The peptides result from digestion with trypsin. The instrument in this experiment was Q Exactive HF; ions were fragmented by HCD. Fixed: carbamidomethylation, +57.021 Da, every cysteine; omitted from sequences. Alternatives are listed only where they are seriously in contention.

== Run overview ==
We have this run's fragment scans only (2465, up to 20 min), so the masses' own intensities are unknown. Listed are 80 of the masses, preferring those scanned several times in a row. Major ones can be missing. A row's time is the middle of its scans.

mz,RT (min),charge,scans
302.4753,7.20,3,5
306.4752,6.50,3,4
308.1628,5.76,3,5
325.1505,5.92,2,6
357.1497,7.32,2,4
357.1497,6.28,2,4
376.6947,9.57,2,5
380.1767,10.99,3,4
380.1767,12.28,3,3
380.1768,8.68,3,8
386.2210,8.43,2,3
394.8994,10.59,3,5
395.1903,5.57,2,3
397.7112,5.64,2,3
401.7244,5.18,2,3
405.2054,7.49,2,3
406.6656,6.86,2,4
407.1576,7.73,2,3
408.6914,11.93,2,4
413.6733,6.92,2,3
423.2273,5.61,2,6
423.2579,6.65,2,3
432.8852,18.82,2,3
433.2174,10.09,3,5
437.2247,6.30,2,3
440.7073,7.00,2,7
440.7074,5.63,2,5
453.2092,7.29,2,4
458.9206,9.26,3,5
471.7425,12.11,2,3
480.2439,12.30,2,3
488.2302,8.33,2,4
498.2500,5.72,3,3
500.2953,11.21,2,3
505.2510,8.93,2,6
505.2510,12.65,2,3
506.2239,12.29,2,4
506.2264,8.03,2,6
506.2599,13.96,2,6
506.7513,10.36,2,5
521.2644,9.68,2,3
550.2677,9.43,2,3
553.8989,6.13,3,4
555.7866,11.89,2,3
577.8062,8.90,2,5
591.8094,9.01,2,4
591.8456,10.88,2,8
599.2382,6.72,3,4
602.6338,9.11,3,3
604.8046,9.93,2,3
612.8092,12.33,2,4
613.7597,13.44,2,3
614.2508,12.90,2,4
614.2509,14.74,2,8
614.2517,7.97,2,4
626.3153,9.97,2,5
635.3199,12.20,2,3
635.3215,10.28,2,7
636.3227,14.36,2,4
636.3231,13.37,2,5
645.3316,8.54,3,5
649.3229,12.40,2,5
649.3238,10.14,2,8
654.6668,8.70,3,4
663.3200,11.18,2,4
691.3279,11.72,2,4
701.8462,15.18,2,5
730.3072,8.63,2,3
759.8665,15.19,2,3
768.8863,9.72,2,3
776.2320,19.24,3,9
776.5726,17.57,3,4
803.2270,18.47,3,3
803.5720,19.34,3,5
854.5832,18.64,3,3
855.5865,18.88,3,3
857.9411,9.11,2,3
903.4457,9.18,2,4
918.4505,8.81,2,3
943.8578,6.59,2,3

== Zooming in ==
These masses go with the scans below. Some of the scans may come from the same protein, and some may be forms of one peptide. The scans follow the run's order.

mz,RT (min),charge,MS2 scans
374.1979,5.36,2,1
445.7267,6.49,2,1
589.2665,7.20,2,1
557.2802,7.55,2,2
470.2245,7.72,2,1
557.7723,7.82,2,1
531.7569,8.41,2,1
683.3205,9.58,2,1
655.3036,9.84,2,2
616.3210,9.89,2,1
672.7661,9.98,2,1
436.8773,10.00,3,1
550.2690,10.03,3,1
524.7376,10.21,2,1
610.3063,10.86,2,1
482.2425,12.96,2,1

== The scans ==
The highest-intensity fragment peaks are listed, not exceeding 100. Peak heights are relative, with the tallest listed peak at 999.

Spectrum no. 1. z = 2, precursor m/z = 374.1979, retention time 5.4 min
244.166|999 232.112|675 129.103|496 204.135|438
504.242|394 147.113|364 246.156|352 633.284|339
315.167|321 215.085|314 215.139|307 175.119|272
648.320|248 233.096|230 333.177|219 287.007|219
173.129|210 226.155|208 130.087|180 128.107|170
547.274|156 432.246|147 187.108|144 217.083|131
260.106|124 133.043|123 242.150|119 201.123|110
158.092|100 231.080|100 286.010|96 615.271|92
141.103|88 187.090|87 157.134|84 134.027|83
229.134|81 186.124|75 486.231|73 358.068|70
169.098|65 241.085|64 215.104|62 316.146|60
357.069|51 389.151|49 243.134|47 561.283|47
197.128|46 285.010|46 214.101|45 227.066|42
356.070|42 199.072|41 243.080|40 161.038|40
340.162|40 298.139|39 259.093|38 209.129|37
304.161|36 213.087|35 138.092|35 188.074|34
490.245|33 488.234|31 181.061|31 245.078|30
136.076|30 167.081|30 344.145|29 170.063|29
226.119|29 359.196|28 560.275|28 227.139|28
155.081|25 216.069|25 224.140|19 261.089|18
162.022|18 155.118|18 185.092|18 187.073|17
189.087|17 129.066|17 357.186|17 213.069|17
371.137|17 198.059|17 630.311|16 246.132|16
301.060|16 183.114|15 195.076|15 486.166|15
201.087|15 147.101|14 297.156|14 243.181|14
Ranked matches:
- VTDVEGK [99%]
Identified fragments:
129.103	y1-H2O
130.087	y1-NH3
147.113	y1
173.129	a2
183.114	b2-H2O
186.124	y2-H2O
187.108	y2-NH3
201.123	b2
204.135	y2
298.139	b3-H2O
315.167	y3-H2O
333.177	y3
344.145	int DVE
432.246	y4
547.274	y5
630.311	y6-H2O
648.320	y6

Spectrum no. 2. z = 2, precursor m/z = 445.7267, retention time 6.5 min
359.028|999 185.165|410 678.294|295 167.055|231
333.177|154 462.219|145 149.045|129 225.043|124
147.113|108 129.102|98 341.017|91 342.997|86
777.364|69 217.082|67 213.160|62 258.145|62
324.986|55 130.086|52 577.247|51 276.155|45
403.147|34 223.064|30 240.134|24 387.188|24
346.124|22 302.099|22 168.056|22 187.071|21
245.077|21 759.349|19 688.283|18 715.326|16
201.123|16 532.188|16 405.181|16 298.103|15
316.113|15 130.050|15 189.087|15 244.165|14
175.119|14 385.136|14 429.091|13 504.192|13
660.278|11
Ranked matches:
- LVTDEGEK [99%]
Identified fragments:
129.102	y1-H2O
130.086	y1-NH3
147.113	y1
185.165	a2
213.160	b2
258.145	y2-H2O
276.155	y2
298.103	int EGE-H2O
302.099	int DEG
316.113	int EGE
333.177	y3
346.124	int TDE
403.147	int TDEG
462.219	y4
577.247	y5
660.278	y6-H2O
678.294	y6
759.349	y7-H2O
777.364	y7

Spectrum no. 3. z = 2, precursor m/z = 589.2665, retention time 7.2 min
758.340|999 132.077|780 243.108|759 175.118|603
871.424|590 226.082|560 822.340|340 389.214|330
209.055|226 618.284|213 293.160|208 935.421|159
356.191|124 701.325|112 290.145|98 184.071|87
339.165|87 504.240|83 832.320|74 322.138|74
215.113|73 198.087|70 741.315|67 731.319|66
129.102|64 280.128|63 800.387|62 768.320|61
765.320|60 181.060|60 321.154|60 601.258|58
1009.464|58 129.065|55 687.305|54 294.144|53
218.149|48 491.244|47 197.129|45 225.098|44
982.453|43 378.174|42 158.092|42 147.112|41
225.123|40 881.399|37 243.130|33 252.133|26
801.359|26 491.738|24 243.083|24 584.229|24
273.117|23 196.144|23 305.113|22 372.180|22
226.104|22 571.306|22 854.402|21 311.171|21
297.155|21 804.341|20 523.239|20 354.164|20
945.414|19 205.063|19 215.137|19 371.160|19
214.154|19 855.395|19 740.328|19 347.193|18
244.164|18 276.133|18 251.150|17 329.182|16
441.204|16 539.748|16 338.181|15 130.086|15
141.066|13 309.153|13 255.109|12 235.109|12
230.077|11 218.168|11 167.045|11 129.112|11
Ranked matches:
- NQLGM[+15.9949]NDVDR [99%]
Identified fragments:
129.112	R immonium
158.092	y1-NH3
175.118	y1
205.063	int GM[+15.9949]
215.113	a2
225.098	b2-H2O
226.082	b2-NH3
230.077	int ND
243.108	b2
273.117	y2-NH3
290.145	y2
338.181	b3-H2O
339.165	b3-NH3
356.191	b3
389.214	y3
504.240	y4
523.239	y9-H2O^2
601.258	y5-NH3
618.284	y5
701.325	y6-CH4SO
758.340	y7-CH4SO
765.320	y6
822.340	y7
871.424	y8-CH4SO
935.421	y8

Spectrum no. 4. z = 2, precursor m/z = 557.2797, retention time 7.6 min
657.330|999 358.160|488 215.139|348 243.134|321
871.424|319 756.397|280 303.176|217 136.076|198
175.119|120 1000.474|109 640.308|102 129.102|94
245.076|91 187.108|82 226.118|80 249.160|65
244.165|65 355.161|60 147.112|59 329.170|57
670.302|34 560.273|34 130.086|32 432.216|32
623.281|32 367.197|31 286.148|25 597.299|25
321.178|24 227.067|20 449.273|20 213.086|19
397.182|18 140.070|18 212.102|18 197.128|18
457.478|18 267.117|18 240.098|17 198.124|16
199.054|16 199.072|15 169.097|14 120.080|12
Ranked matches:
- IEDVPQEQR [99%]
Identified fragments:
175.119	y1
197.128	int VP
198.124	int PQ-CO
215.139	a2
226.118	int PQ
227.067	int ED-H2O
243.134	b2
245.076	int ED
286.148	y2-NH3
303.176	y2
329.170	y5^2
355.161	int PQE
358.160	b3
432.216	y3
560.273	y4
640.308	y5-NH3
657.330	y5
756.397	y6
871.424	y7
1000.474	y8

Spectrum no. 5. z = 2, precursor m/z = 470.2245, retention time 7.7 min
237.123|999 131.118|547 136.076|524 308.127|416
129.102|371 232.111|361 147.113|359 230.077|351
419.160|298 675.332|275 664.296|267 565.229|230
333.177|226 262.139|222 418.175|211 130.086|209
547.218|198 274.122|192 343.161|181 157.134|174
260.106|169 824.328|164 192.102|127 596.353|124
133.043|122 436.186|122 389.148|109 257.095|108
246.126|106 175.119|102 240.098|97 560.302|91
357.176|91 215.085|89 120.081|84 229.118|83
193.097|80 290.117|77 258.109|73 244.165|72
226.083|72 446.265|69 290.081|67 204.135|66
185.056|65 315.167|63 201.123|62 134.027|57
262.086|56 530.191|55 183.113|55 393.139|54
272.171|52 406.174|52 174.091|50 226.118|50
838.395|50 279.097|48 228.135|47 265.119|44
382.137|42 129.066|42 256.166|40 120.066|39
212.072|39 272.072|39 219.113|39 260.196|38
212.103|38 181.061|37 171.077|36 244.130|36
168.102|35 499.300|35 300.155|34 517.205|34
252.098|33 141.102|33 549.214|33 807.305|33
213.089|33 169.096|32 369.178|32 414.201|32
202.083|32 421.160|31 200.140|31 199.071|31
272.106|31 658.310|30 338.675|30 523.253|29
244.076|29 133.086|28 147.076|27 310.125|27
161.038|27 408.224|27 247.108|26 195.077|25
Ranked matches:
- TYDNLADK [99%]
Identified fragments:
129.102	y1-H2O
130.086	y1-NH3
136.076	Y immonium
147.113	y1
237.123	a2
244.130	y2-H2O
247.108	b2-H2O
262.139	y2
265.119	b2
300.155	int LAD
315.167	y3-H2O
333.177	y3
343.161	int DNL
393.139	int YDN
414.201	int DNLA
446.265	y4
560.302	y5
658.310	y6-NH3
675.332	y6
838.395	y7

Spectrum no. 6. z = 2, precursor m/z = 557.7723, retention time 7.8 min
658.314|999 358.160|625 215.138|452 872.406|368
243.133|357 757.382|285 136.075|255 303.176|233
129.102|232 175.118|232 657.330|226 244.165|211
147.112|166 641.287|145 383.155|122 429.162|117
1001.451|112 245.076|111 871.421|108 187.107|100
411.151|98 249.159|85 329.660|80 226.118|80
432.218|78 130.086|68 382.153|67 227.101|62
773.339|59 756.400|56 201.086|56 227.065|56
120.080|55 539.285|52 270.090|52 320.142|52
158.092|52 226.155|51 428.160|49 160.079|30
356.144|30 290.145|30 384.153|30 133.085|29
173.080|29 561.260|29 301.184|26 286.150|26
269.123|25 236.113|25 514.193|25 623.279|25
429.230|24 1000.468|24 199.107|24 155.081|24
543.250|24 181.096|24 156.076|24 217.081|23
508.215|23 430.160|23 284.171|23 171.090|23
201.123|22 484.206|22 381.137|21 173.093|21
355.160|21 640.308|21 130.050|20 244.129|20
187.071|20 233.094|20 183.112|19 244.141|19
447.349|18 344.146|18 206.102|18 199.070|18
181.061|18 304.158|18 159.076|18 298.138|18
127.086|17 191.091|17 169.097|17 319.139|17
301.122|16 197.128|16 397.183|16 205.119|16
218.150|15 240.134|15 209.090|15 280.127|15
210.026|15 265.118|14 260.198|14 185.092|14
Relative to scan 4, the neutral mass is about 0.99 Da heavier. The peaks in common include that scan's b2, b3, y1, y2 and y3. Shifted by that mass, divided by the ion's charge: scan 4's y4 to 561.260, y5 to 658.314, y5^2 to 329.660, y6 to 757.382, y7 to 872.406.
Ranked matches:
- IEDVPQ[+0.9840]EQR [98%]
Identified fragments:
158.092	y1-NH3
175.118	y1
197.128	int VP
199.107	int PQ[+0.9840]-CO
215.138	a2
217.081	int ED-CO
227.065	int ED-H2O
227.101	int PQ[+0.9840]
243.133	b2
245.076	int ED
286.150	y2-NH3
303.176	y2
329.660	y5^2
344.146	int EDV
356.144	int PQ[+0.9840]E
358.160	b3
432.218	y3
484.206	int PQ[+0.9840]EQ
543.250	y4-H2O
561.260	y4
640.308	y5-H2O
641.287	y5-NH3
658.314	y5
757.382	y6
872.406	y7
1001.451	y8

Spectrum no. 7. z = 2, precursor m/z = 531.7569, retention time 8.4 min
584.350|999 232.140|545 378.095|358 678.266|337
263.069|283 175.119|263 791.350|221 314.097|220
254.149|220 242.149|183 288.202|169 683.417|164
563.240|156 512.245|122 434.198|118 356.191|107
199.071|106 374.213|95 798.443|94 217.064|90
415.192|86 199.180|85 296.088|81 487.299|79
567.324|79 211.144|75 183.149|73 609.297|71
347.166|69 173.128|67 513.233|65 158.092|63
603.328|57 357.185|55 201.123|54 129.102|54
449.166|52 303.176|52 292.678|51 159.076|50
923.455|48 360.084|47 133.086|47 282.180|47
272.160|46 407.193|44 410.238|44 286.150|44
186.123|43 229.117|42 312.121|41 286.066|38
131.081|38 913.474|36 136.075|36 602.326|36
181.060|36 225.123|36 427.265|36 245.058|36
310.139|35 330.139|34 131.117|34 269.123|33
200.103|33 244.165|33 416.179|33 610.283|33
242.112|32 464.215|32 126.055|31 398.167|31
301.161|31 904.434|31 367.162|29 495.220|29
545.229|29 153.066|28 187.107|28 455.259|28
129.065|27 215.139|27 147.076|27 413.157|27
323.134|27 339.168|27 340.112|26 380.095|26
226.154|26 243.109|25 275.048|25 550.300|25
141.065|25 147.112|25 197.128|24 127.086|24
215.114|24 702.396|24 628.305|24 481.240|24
Ranked matches:
- ASIIDESN[+0.9840]GR [99%]
Identified fragments:
131.081	a2
141.065	b2-H2O
158.092	y1-NH3
159.076	b2
175.119	y1
215.114	y2-NH3
232.140	y2
244.165	a3
254.149	b3-H2O
272.160	b3
330.139	y3-NH3
347.166	y3
434.198	y4
545.229	y5-H2O
563.240	y5
678.266	y6
791.350	y7
904.434	y8

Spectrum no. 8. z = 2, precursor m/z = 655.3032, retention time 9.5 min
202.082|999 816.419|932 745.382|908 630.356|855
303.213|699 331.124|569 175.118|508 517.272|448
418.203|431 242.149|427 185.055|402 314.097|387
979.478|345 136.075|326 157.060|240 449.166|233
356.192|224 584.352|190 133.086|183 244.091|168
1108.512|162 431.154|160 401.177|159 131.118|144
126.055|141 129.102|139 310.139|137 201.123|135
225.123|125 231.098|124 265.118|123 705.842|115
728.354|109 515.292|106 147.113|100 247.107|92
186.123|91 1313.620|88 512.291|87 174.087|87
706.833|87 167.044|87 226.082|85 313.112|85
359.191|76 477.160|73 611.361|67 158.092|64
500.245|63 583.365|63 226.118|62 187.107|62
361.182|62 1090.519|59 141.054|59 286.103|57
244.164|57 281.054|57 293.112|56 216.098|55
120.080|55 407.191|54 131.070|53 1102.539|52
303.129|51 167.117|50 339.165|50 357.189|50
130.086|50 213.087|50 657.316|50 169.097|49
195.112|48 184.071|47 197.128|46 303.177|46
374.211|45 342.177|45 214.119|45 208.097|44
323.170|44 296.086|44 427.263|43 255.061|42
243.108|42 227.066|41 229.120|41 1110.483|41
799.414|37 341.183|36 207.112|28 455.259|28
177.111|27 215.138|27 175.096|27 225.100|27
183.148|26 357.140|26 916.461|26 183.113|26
Ranked matches:
- SNEYAN[+0.9840]LVGGER [99%]
Identified fragments:
136.075	Y immonium
158.092	y1-NH3
174.087	a2
175.118	y1
184.071	b2-H2O
185.055	b2-NH3
201.123	int N[+0.9840]L-CO
202.082	b2
214.119	int VGG
216.098	int NE-CO
226.082	int NE-H2O
229.120	int N[+0.9840]L
244.091	int NE
265.118	int EY-CO
293.112	int EY
303.129	a3
313.112	b3-H2O
314.097	b3-NH3
331.124	b3
361.182	y3
401.177	y4-NH3
418.203	y4
477.160	b4-NH3
500.245	y5-NH3
517.272	y5
630.356	y6
728.354	y7-NH3
745.382	y7
816.419	y8
979.478	y9
1090.519	y10-H2O

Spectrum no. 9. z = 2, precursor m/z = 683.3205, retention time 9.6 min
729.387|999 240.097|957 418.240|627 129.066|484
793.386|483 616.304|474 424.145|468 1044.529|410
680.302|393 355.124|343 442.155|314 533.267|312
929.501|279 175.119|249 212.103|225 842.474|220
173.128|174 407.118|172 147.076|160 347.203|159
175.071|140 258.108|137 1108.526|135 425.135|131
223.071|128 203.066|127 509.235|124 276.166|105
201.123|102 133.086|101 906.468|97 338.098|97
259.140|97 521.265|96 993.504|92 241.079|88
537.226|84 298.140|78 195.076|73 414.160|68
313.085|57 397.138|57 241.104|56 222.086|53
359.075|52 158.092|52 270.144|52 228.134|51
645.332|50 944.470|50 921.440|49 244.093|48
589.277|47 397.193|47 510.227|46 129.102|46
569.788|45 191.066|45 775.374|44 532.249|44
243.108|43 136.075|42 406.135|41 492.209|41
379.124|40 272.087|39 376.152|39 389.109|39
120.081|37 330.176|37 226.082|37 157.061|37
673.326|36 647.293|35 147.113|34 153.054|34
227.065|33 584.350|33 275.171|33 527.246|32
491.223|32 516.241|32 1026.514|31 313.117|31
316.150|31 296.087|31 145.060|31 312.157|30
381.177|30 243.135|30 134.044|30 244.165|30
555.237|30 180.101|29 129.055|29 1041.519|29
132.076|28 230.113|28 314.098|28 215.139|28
Ranked matches:
- EQDSIIM[+15.9949]DAATR [99%]
Identified fragments:
158.092	y1-NH3
175.119	y1
230.113	a2
240.097	b2-H2O
241.079	b2-NH3
258.108	b2
259.140	y2-NH3
276.166	y2
298.140	int DSI-H2O
316.150	int DSI
330.176	y3-NH3
347.203	y3
355.124	b3-H2O
376.152	int IM[+15.9949]D
397.193	y7^2
418.240	y4
442.155	b4-H2O
516.241	y5-NH3
533.267	y5
555.237	b5-H2O
616.304	y6-CH4SO
680.302	y6
729.387	y7-CH4SO
775.374	y7-H2O
793.386	y7
842.474	y8-CH4SO
906.468	y8
929.501	y9-CH4SO
993.504	y9
1044.529	y10-CH4SO
1108.526	y10

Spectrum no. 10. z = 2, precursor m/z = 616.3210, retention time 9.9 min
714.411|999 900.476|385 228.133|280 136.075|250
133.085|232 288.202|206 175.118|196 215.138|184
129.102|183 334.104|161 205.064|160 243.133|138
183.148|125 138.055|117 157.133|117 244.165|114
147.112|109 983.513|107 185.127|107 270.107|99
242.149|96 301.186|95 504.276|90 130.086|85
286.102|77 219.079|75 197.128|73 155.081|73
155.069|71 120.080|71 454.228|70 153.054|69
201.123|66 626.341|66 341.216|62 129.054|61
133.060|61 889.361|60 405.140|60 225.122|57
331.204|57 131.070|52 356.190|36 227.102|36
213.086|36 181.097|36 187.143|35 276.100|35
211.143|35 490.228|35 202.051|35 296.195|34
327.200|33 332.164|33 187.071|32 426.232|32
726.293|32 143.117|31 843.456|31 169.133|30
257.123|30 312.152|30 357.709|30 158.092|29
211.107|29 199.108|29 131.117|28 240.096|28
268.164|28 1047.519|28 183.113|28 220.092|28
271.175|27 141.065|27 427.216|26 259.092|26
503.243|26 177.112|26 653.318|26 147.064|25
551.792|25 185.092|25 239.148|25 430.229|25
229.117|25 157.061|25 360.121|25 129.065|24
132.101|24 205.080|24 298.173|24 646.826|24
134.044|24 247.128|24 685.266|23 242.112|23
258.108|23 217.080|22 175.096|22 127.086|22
Ranked matches:
- LAM[+15.9949]GEPISEIR [99%]
Identified fragments:
157.133	a2
158.092	y1-NH3
175.118	y1
185.127	b2
268.164	b3-CH4SO
271.175	y2-NH3
276.100	int AM[+15.9949]G
288.202	y2
298.173	int PIS
332.164	b3
334.104	int M[+15.9949]GE
357.709	y6^2
405.140	int AM[+15.9949]GE
427.216	int EPIS
454.228	b5-CH4SO
504.276	y4
714.411	y6
843.456	y7
900.476	y8
983.513	y9-CH4SO
1047.519	y9

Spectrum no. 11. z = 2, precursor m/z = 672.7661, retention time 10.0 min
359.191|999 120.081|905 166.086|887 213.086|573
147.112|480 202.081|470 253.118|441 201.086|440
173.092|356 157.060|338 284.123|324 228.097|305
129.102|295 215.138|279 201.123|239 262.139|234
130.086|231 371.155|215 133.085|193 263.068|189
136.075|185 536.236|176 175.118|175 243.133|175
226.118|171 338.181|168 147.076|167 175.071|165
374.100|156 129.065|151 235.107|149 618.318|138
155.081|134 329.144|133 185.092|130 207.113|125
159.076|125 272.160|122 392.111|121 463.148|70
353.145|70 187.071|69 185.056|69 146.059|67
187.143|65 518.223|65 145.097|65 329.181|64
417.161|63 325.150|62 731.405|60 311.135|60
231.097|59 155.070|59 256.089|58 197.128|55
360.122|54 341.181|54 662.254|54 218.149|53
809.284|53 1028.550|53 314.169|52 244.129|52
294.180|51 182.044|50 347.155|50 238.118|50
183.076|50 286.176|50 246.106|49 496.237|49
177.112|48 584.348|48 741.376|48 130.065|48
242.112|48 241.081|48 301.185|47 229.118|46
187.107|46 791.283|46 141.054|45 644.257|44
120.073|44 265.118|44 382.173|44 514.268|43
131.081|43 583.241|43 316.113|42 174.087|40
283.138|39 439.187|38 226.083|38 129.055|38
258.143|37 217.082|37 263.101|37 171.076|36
Ranked matches:
- SSATAEDM[+15.9949]PDASF [99%]
Identified fragments:
120.081	F immonium
147.076	a2
157.060	b2-H2O
166.086	y1
175.071	b2
226.118	int ATA-H2O
228.097	b3-H2O
235.107	y2-H2O
244.129	int ATA
246.106	b3
253.118	y2
284.123	int PDA
316.113	int AED
329.144	b4-H2O
347.155	b4
360.122	int DM[+15.9949]P
371.155	int PDAS
374.100	int EDM[+15.9949]-H2O
392.111	int EDM[+15.9949]
417.161	int TAED
439.187	y4
463.148	int AEDM[+15.9949]
518.223	y5-H2O
536.236	y5
644.257	b7-H2O
662.254	b7
791.283	b8-H2O
809.284	b8

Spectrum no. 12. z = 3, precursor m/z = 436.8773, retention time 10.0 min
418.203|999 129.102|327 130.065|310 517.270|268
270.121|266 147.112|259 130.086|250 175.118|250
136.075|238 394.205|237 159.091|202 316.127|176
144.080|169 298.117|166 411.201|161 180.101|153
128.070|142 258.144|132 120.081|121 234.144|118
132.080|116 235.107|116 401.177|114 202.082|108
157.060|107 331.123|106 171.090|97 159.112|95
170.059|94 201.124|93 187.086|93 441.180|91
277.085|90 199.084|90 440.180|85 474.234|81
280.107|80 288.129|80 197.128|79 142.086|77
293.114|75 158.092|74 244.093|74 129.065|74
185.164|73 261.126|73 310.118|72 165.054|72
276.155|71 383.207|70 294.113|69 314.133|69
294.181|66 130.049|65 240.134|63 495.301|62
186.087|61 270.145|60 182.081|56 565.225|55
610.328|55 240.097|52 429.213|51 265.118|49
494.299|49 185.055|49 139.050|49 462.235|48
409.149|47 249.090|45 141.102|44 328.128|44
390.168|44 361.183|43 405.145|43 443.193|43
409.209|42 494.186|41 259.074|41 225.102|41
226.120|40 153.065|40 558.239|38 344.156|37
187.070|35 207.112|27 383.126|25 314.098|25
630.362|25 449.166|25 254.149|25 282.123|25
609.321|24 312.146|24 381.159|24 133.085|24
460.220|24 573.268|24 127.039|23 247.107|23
Against scan 8, this peptide measures about 0.98 Da lighter. The peaks in common include that scan's b2, b3, y1, y3, y4 and y5.
Ranked matches:
- SNEYANLVGGER [99%]
Identified fragments:
136.075	Y immonium
158.092	y1-NH3
175.118	y1
185.055	b2-NH3
202.082	b2
244.093	int GGE
314.098	b3-NH3
331.123	b3
344.156	y3-NH3
361.183	y3
401.177	y4-NH3
418.203	y4
462.235	int YANL
494.186	b4
517.270	y5
565.225	b5

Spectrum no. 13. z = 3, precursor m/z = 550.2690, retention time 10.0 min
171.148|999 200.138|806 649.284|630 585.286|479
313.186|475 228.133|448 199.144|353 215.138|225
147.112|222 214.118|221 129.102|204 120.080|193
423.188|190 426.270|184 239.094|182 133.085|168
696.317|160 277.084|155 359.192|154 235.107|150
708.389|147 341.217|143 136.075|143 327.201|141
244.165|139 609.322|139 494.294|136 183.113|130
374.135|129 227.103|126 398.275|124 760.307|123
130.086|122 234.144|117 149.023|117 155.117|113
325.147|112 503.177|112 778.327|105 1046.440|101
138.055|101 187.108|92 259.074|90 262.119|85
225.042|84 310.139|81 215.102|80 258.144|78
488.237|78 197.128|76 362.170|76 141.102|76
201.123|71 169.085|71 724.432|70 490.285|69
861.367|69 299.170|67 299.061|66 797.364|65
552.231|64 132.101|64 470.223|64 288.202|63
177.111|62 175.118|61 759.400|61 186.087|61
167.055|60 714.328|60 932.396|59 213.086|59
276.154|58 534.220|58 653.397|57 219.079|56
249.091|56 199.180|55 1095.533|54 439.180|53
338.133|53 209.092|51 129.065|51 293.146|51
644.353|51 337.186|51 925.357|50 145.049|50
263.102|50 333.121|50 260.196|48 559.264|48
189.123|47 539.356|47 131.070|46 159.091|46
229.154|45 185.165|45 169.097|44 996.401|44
Ranked matches:
- VVNIINAM[+15.9949]EPEM[+15.9949]EK [99%]
Identified fragments:
129.102	y1-H2O
130.086	y1-NH3
147.112	y1
171.148	a2
199.144	b2
258.144	y2-H2O
276.154	y2
293.146	y5-CH4SO^2
299.170	int INA
313.186	b3
325.147	y5^2
327.201	int VNI
333.121	int NAM[+15.9949]
341.217	int NII
359.192	y3-CH4SO
374.135	int M[+15.9949]EP
398.275	a4
423.188	y3
426.270	b4
488.237	y4-CH4SO
503.177	int M[+15.9949]EPE
534.220	y4-H2O
539.356	b5
552.231	y4
585.286	y5-CH4SO
649.284	y5
653.397	b6
714.328	y6-CH4SO
724.432	b7
778.327	y6
861.367	y7-CH4SO
925.357	y7
932.396	y8-CH4SO
996.401	y8
1046.440	y9-CH4SO

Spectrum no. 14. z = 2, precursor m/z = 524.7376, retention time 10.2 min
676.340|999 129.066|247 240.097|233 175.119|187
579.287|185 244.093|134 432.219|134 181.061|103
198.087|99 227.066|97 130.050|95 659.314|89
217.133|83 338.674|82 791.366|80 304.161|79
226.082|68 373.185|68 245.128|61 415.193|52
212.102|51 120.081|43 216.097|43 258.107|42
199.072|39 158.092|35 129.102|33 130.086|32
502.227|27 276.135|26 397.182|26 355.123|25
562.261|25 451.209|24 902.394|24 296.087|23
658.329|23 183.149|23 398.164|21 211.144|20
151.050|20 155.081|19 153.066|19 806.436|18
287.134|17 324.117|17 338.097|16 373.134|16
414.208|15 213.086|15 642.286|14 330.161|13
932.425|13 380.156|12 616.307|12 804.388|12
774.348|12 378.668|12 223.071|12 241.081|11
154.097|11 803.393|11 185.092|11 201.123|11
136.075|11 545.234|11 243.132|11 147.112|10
Ranked matches:
- [+42.0106]-SQDPFQER [99%]
Identified fragments:
120.081	F immonium
130.050	b1
158.092	y1-NH3
175.119	y1
185.092	int DP-CO
213.086	int DP
216.097	int QD-CO
217.133	int PF-CO
240.097	b2-H2O
241.081	b2-NH3
244.093	int QD
245.128	int PF
258.107	b2
276.135	int FQ
287.134	y2-NH3
304.161	y2
330.161	y5-NH3^2
338.674	y5^2
355.123	b3-H2O
373.134	b3
373.185	int PFQ
414.208	y3-H2O
415.193	y3-NH3
432.219	y3
451.209	y7-H2O^2
502.227	int PFQE
562.261	y4-NH3
579.287	y4
658.329	y5-H2O
659.314	y5-NH3
676.340	y5
791.366	y6
902.394	y7-NH3

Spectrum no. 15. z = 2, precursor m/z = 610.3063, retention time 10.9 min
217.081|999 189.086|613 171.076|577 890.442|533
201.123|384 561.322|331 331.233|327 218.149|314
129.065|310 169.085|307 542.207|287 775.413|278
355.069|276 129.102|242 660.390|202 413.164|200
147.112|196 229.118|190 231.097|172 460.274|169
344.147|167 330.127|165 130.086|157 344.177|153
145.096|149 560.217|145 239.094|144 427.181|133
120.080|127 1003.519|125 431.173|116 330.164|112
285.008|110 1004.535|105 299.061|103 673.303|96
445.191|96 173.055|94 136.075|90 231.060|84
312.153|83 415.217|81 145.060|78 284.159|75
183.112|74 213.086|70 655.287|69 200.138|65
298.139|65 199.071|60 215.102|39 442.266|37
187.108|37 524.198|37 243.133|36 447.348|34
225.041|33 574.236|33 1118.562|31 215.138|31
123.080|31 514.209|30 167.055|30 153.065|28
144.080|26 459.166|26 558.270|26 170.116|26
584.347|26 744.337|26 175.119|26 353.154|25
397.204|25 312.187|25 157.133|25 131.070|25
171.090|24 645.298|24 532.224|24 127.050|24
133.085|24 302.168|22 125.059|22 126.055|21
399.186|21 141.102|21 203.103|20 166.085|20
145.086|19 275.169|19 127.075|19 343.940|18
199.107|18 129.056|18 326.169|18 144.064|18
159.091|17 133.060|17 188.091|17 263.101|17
Ranked matches:
- TDIDDVTQ[+0.9840]LAK [99%]
Identified fragments:
129.102	y1-H2O
130.086	y1-NH3
147.112	y1
187.108	int DV-CO
189.086	a2
199.071	b2-H2O
200.138	y2-H2O
201.123	y2-NH3
203.103	int TQ[+0.9840]-CO
213.086	int TQ[+0.9840]-H2O
215.102	int DV
215.138	int Q[+0.9840]L-CO
217.081	b2
218.149	y2
229.118	int DI
231.060	int DD
231.097	int TQ[+0.9840]
243.133	int Q[+0.9840]L
302.168	a3
312.153	b3-H2O
326.169	int TQ[+0.9840]L-H2O
330.127	int DDV
330.164	b3
331.233	y3
344.177	int TQ[+0.9840]L
415.217	int TQ[+0.9840]LA
427.181	b4-H2O
431.173	int DDVT
442.266	y4-H2O
445.191	b4
459.166	int DIDD
460.274	y4
532.224	a5
542.207	b5-H2O
560.217	b5
561.322	y5
660.390	y6
775.413	y7
890.442	y8
1003.519	y9
1118.562	y10

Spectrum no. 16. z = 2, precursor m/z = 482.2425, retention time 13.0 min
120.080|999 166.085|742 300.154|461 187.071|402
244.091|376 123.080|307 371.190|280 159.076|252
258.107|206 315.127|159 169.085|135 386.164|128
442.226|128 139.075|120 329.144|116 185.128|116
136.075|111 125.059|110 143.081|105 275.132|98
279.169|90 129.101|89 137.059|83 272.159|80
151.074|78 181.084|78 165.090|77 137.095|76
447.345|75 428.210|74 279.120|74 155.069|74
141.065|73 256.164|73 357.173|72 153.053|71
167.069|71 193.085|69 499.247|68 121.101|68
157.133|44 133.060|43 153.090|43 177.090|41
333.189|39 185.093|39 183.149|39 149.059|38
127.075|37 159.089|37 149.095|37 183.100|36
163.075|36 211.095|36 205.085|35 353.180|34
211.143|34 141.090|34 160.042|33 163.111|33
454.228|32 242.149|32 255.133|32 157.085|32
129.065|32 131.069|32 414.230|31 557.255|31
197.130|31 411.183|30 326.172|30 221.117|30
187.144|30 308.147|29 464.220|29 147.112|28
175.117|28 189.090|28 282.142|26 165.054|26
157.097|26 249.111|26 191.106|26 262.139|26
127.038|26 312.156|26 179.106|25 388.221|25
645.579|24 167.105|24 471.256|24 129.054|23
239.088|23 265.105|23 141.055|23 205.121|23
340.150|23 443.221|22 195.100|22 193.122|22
Ranked matches:
- DAIAADQLF [99%]
Identified fragments:
120.080	F immonium
143.081	int AA
157.133	int AI-CO
159.076	a2
166.085	y1
185.128	int AI
187.071	b2
242.149	int QL
244.091	int DQ
256.164	int AIA
258.107	int AAD
272.159	a3
279.169	y2
282.142	b3-H2O
300.154	b3
315.127	int ADQ
353.180	b4-H2O
357.173	int DQL
371.190	b4
386.164	int AADQ
414.230	a5
428.210	int ADQL
442.226	b5
557.255	b6

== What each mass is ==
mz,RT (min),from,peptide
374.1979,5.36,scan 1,VTDVEGK
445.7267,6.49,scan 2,LVTDEGEK
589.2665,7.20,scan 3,NQLGM[+15.9949]NDVDR
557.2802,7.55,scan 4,IEDVPQEQR
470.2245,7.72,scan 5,TYDNLADK
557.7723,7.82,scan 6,IEDVPQ[+0.9840]EQR
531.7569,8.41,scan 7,ASIIDESN[+0.9840]GR
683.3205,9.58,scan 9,EQDSIIM[+15.9949]DAATR
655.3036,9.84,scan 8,SNEYAN[+0.9840]LVGGER
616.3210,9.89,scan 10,LAM[+15.9949]GEPISEIR
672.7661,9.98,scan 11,SSATAEDM[+15.9949]PDASF
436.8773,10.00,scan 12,SNEYANLVGGER
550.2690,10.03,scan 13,VVNIINAM[+15.9949]EPEM[+15.9949]EK
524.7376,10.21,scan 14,[+42.0106]-SQDPFQER
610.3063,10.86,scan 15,TDIDDVTQ[+0.9840]LAK
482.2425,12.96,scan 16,DAIAADQLF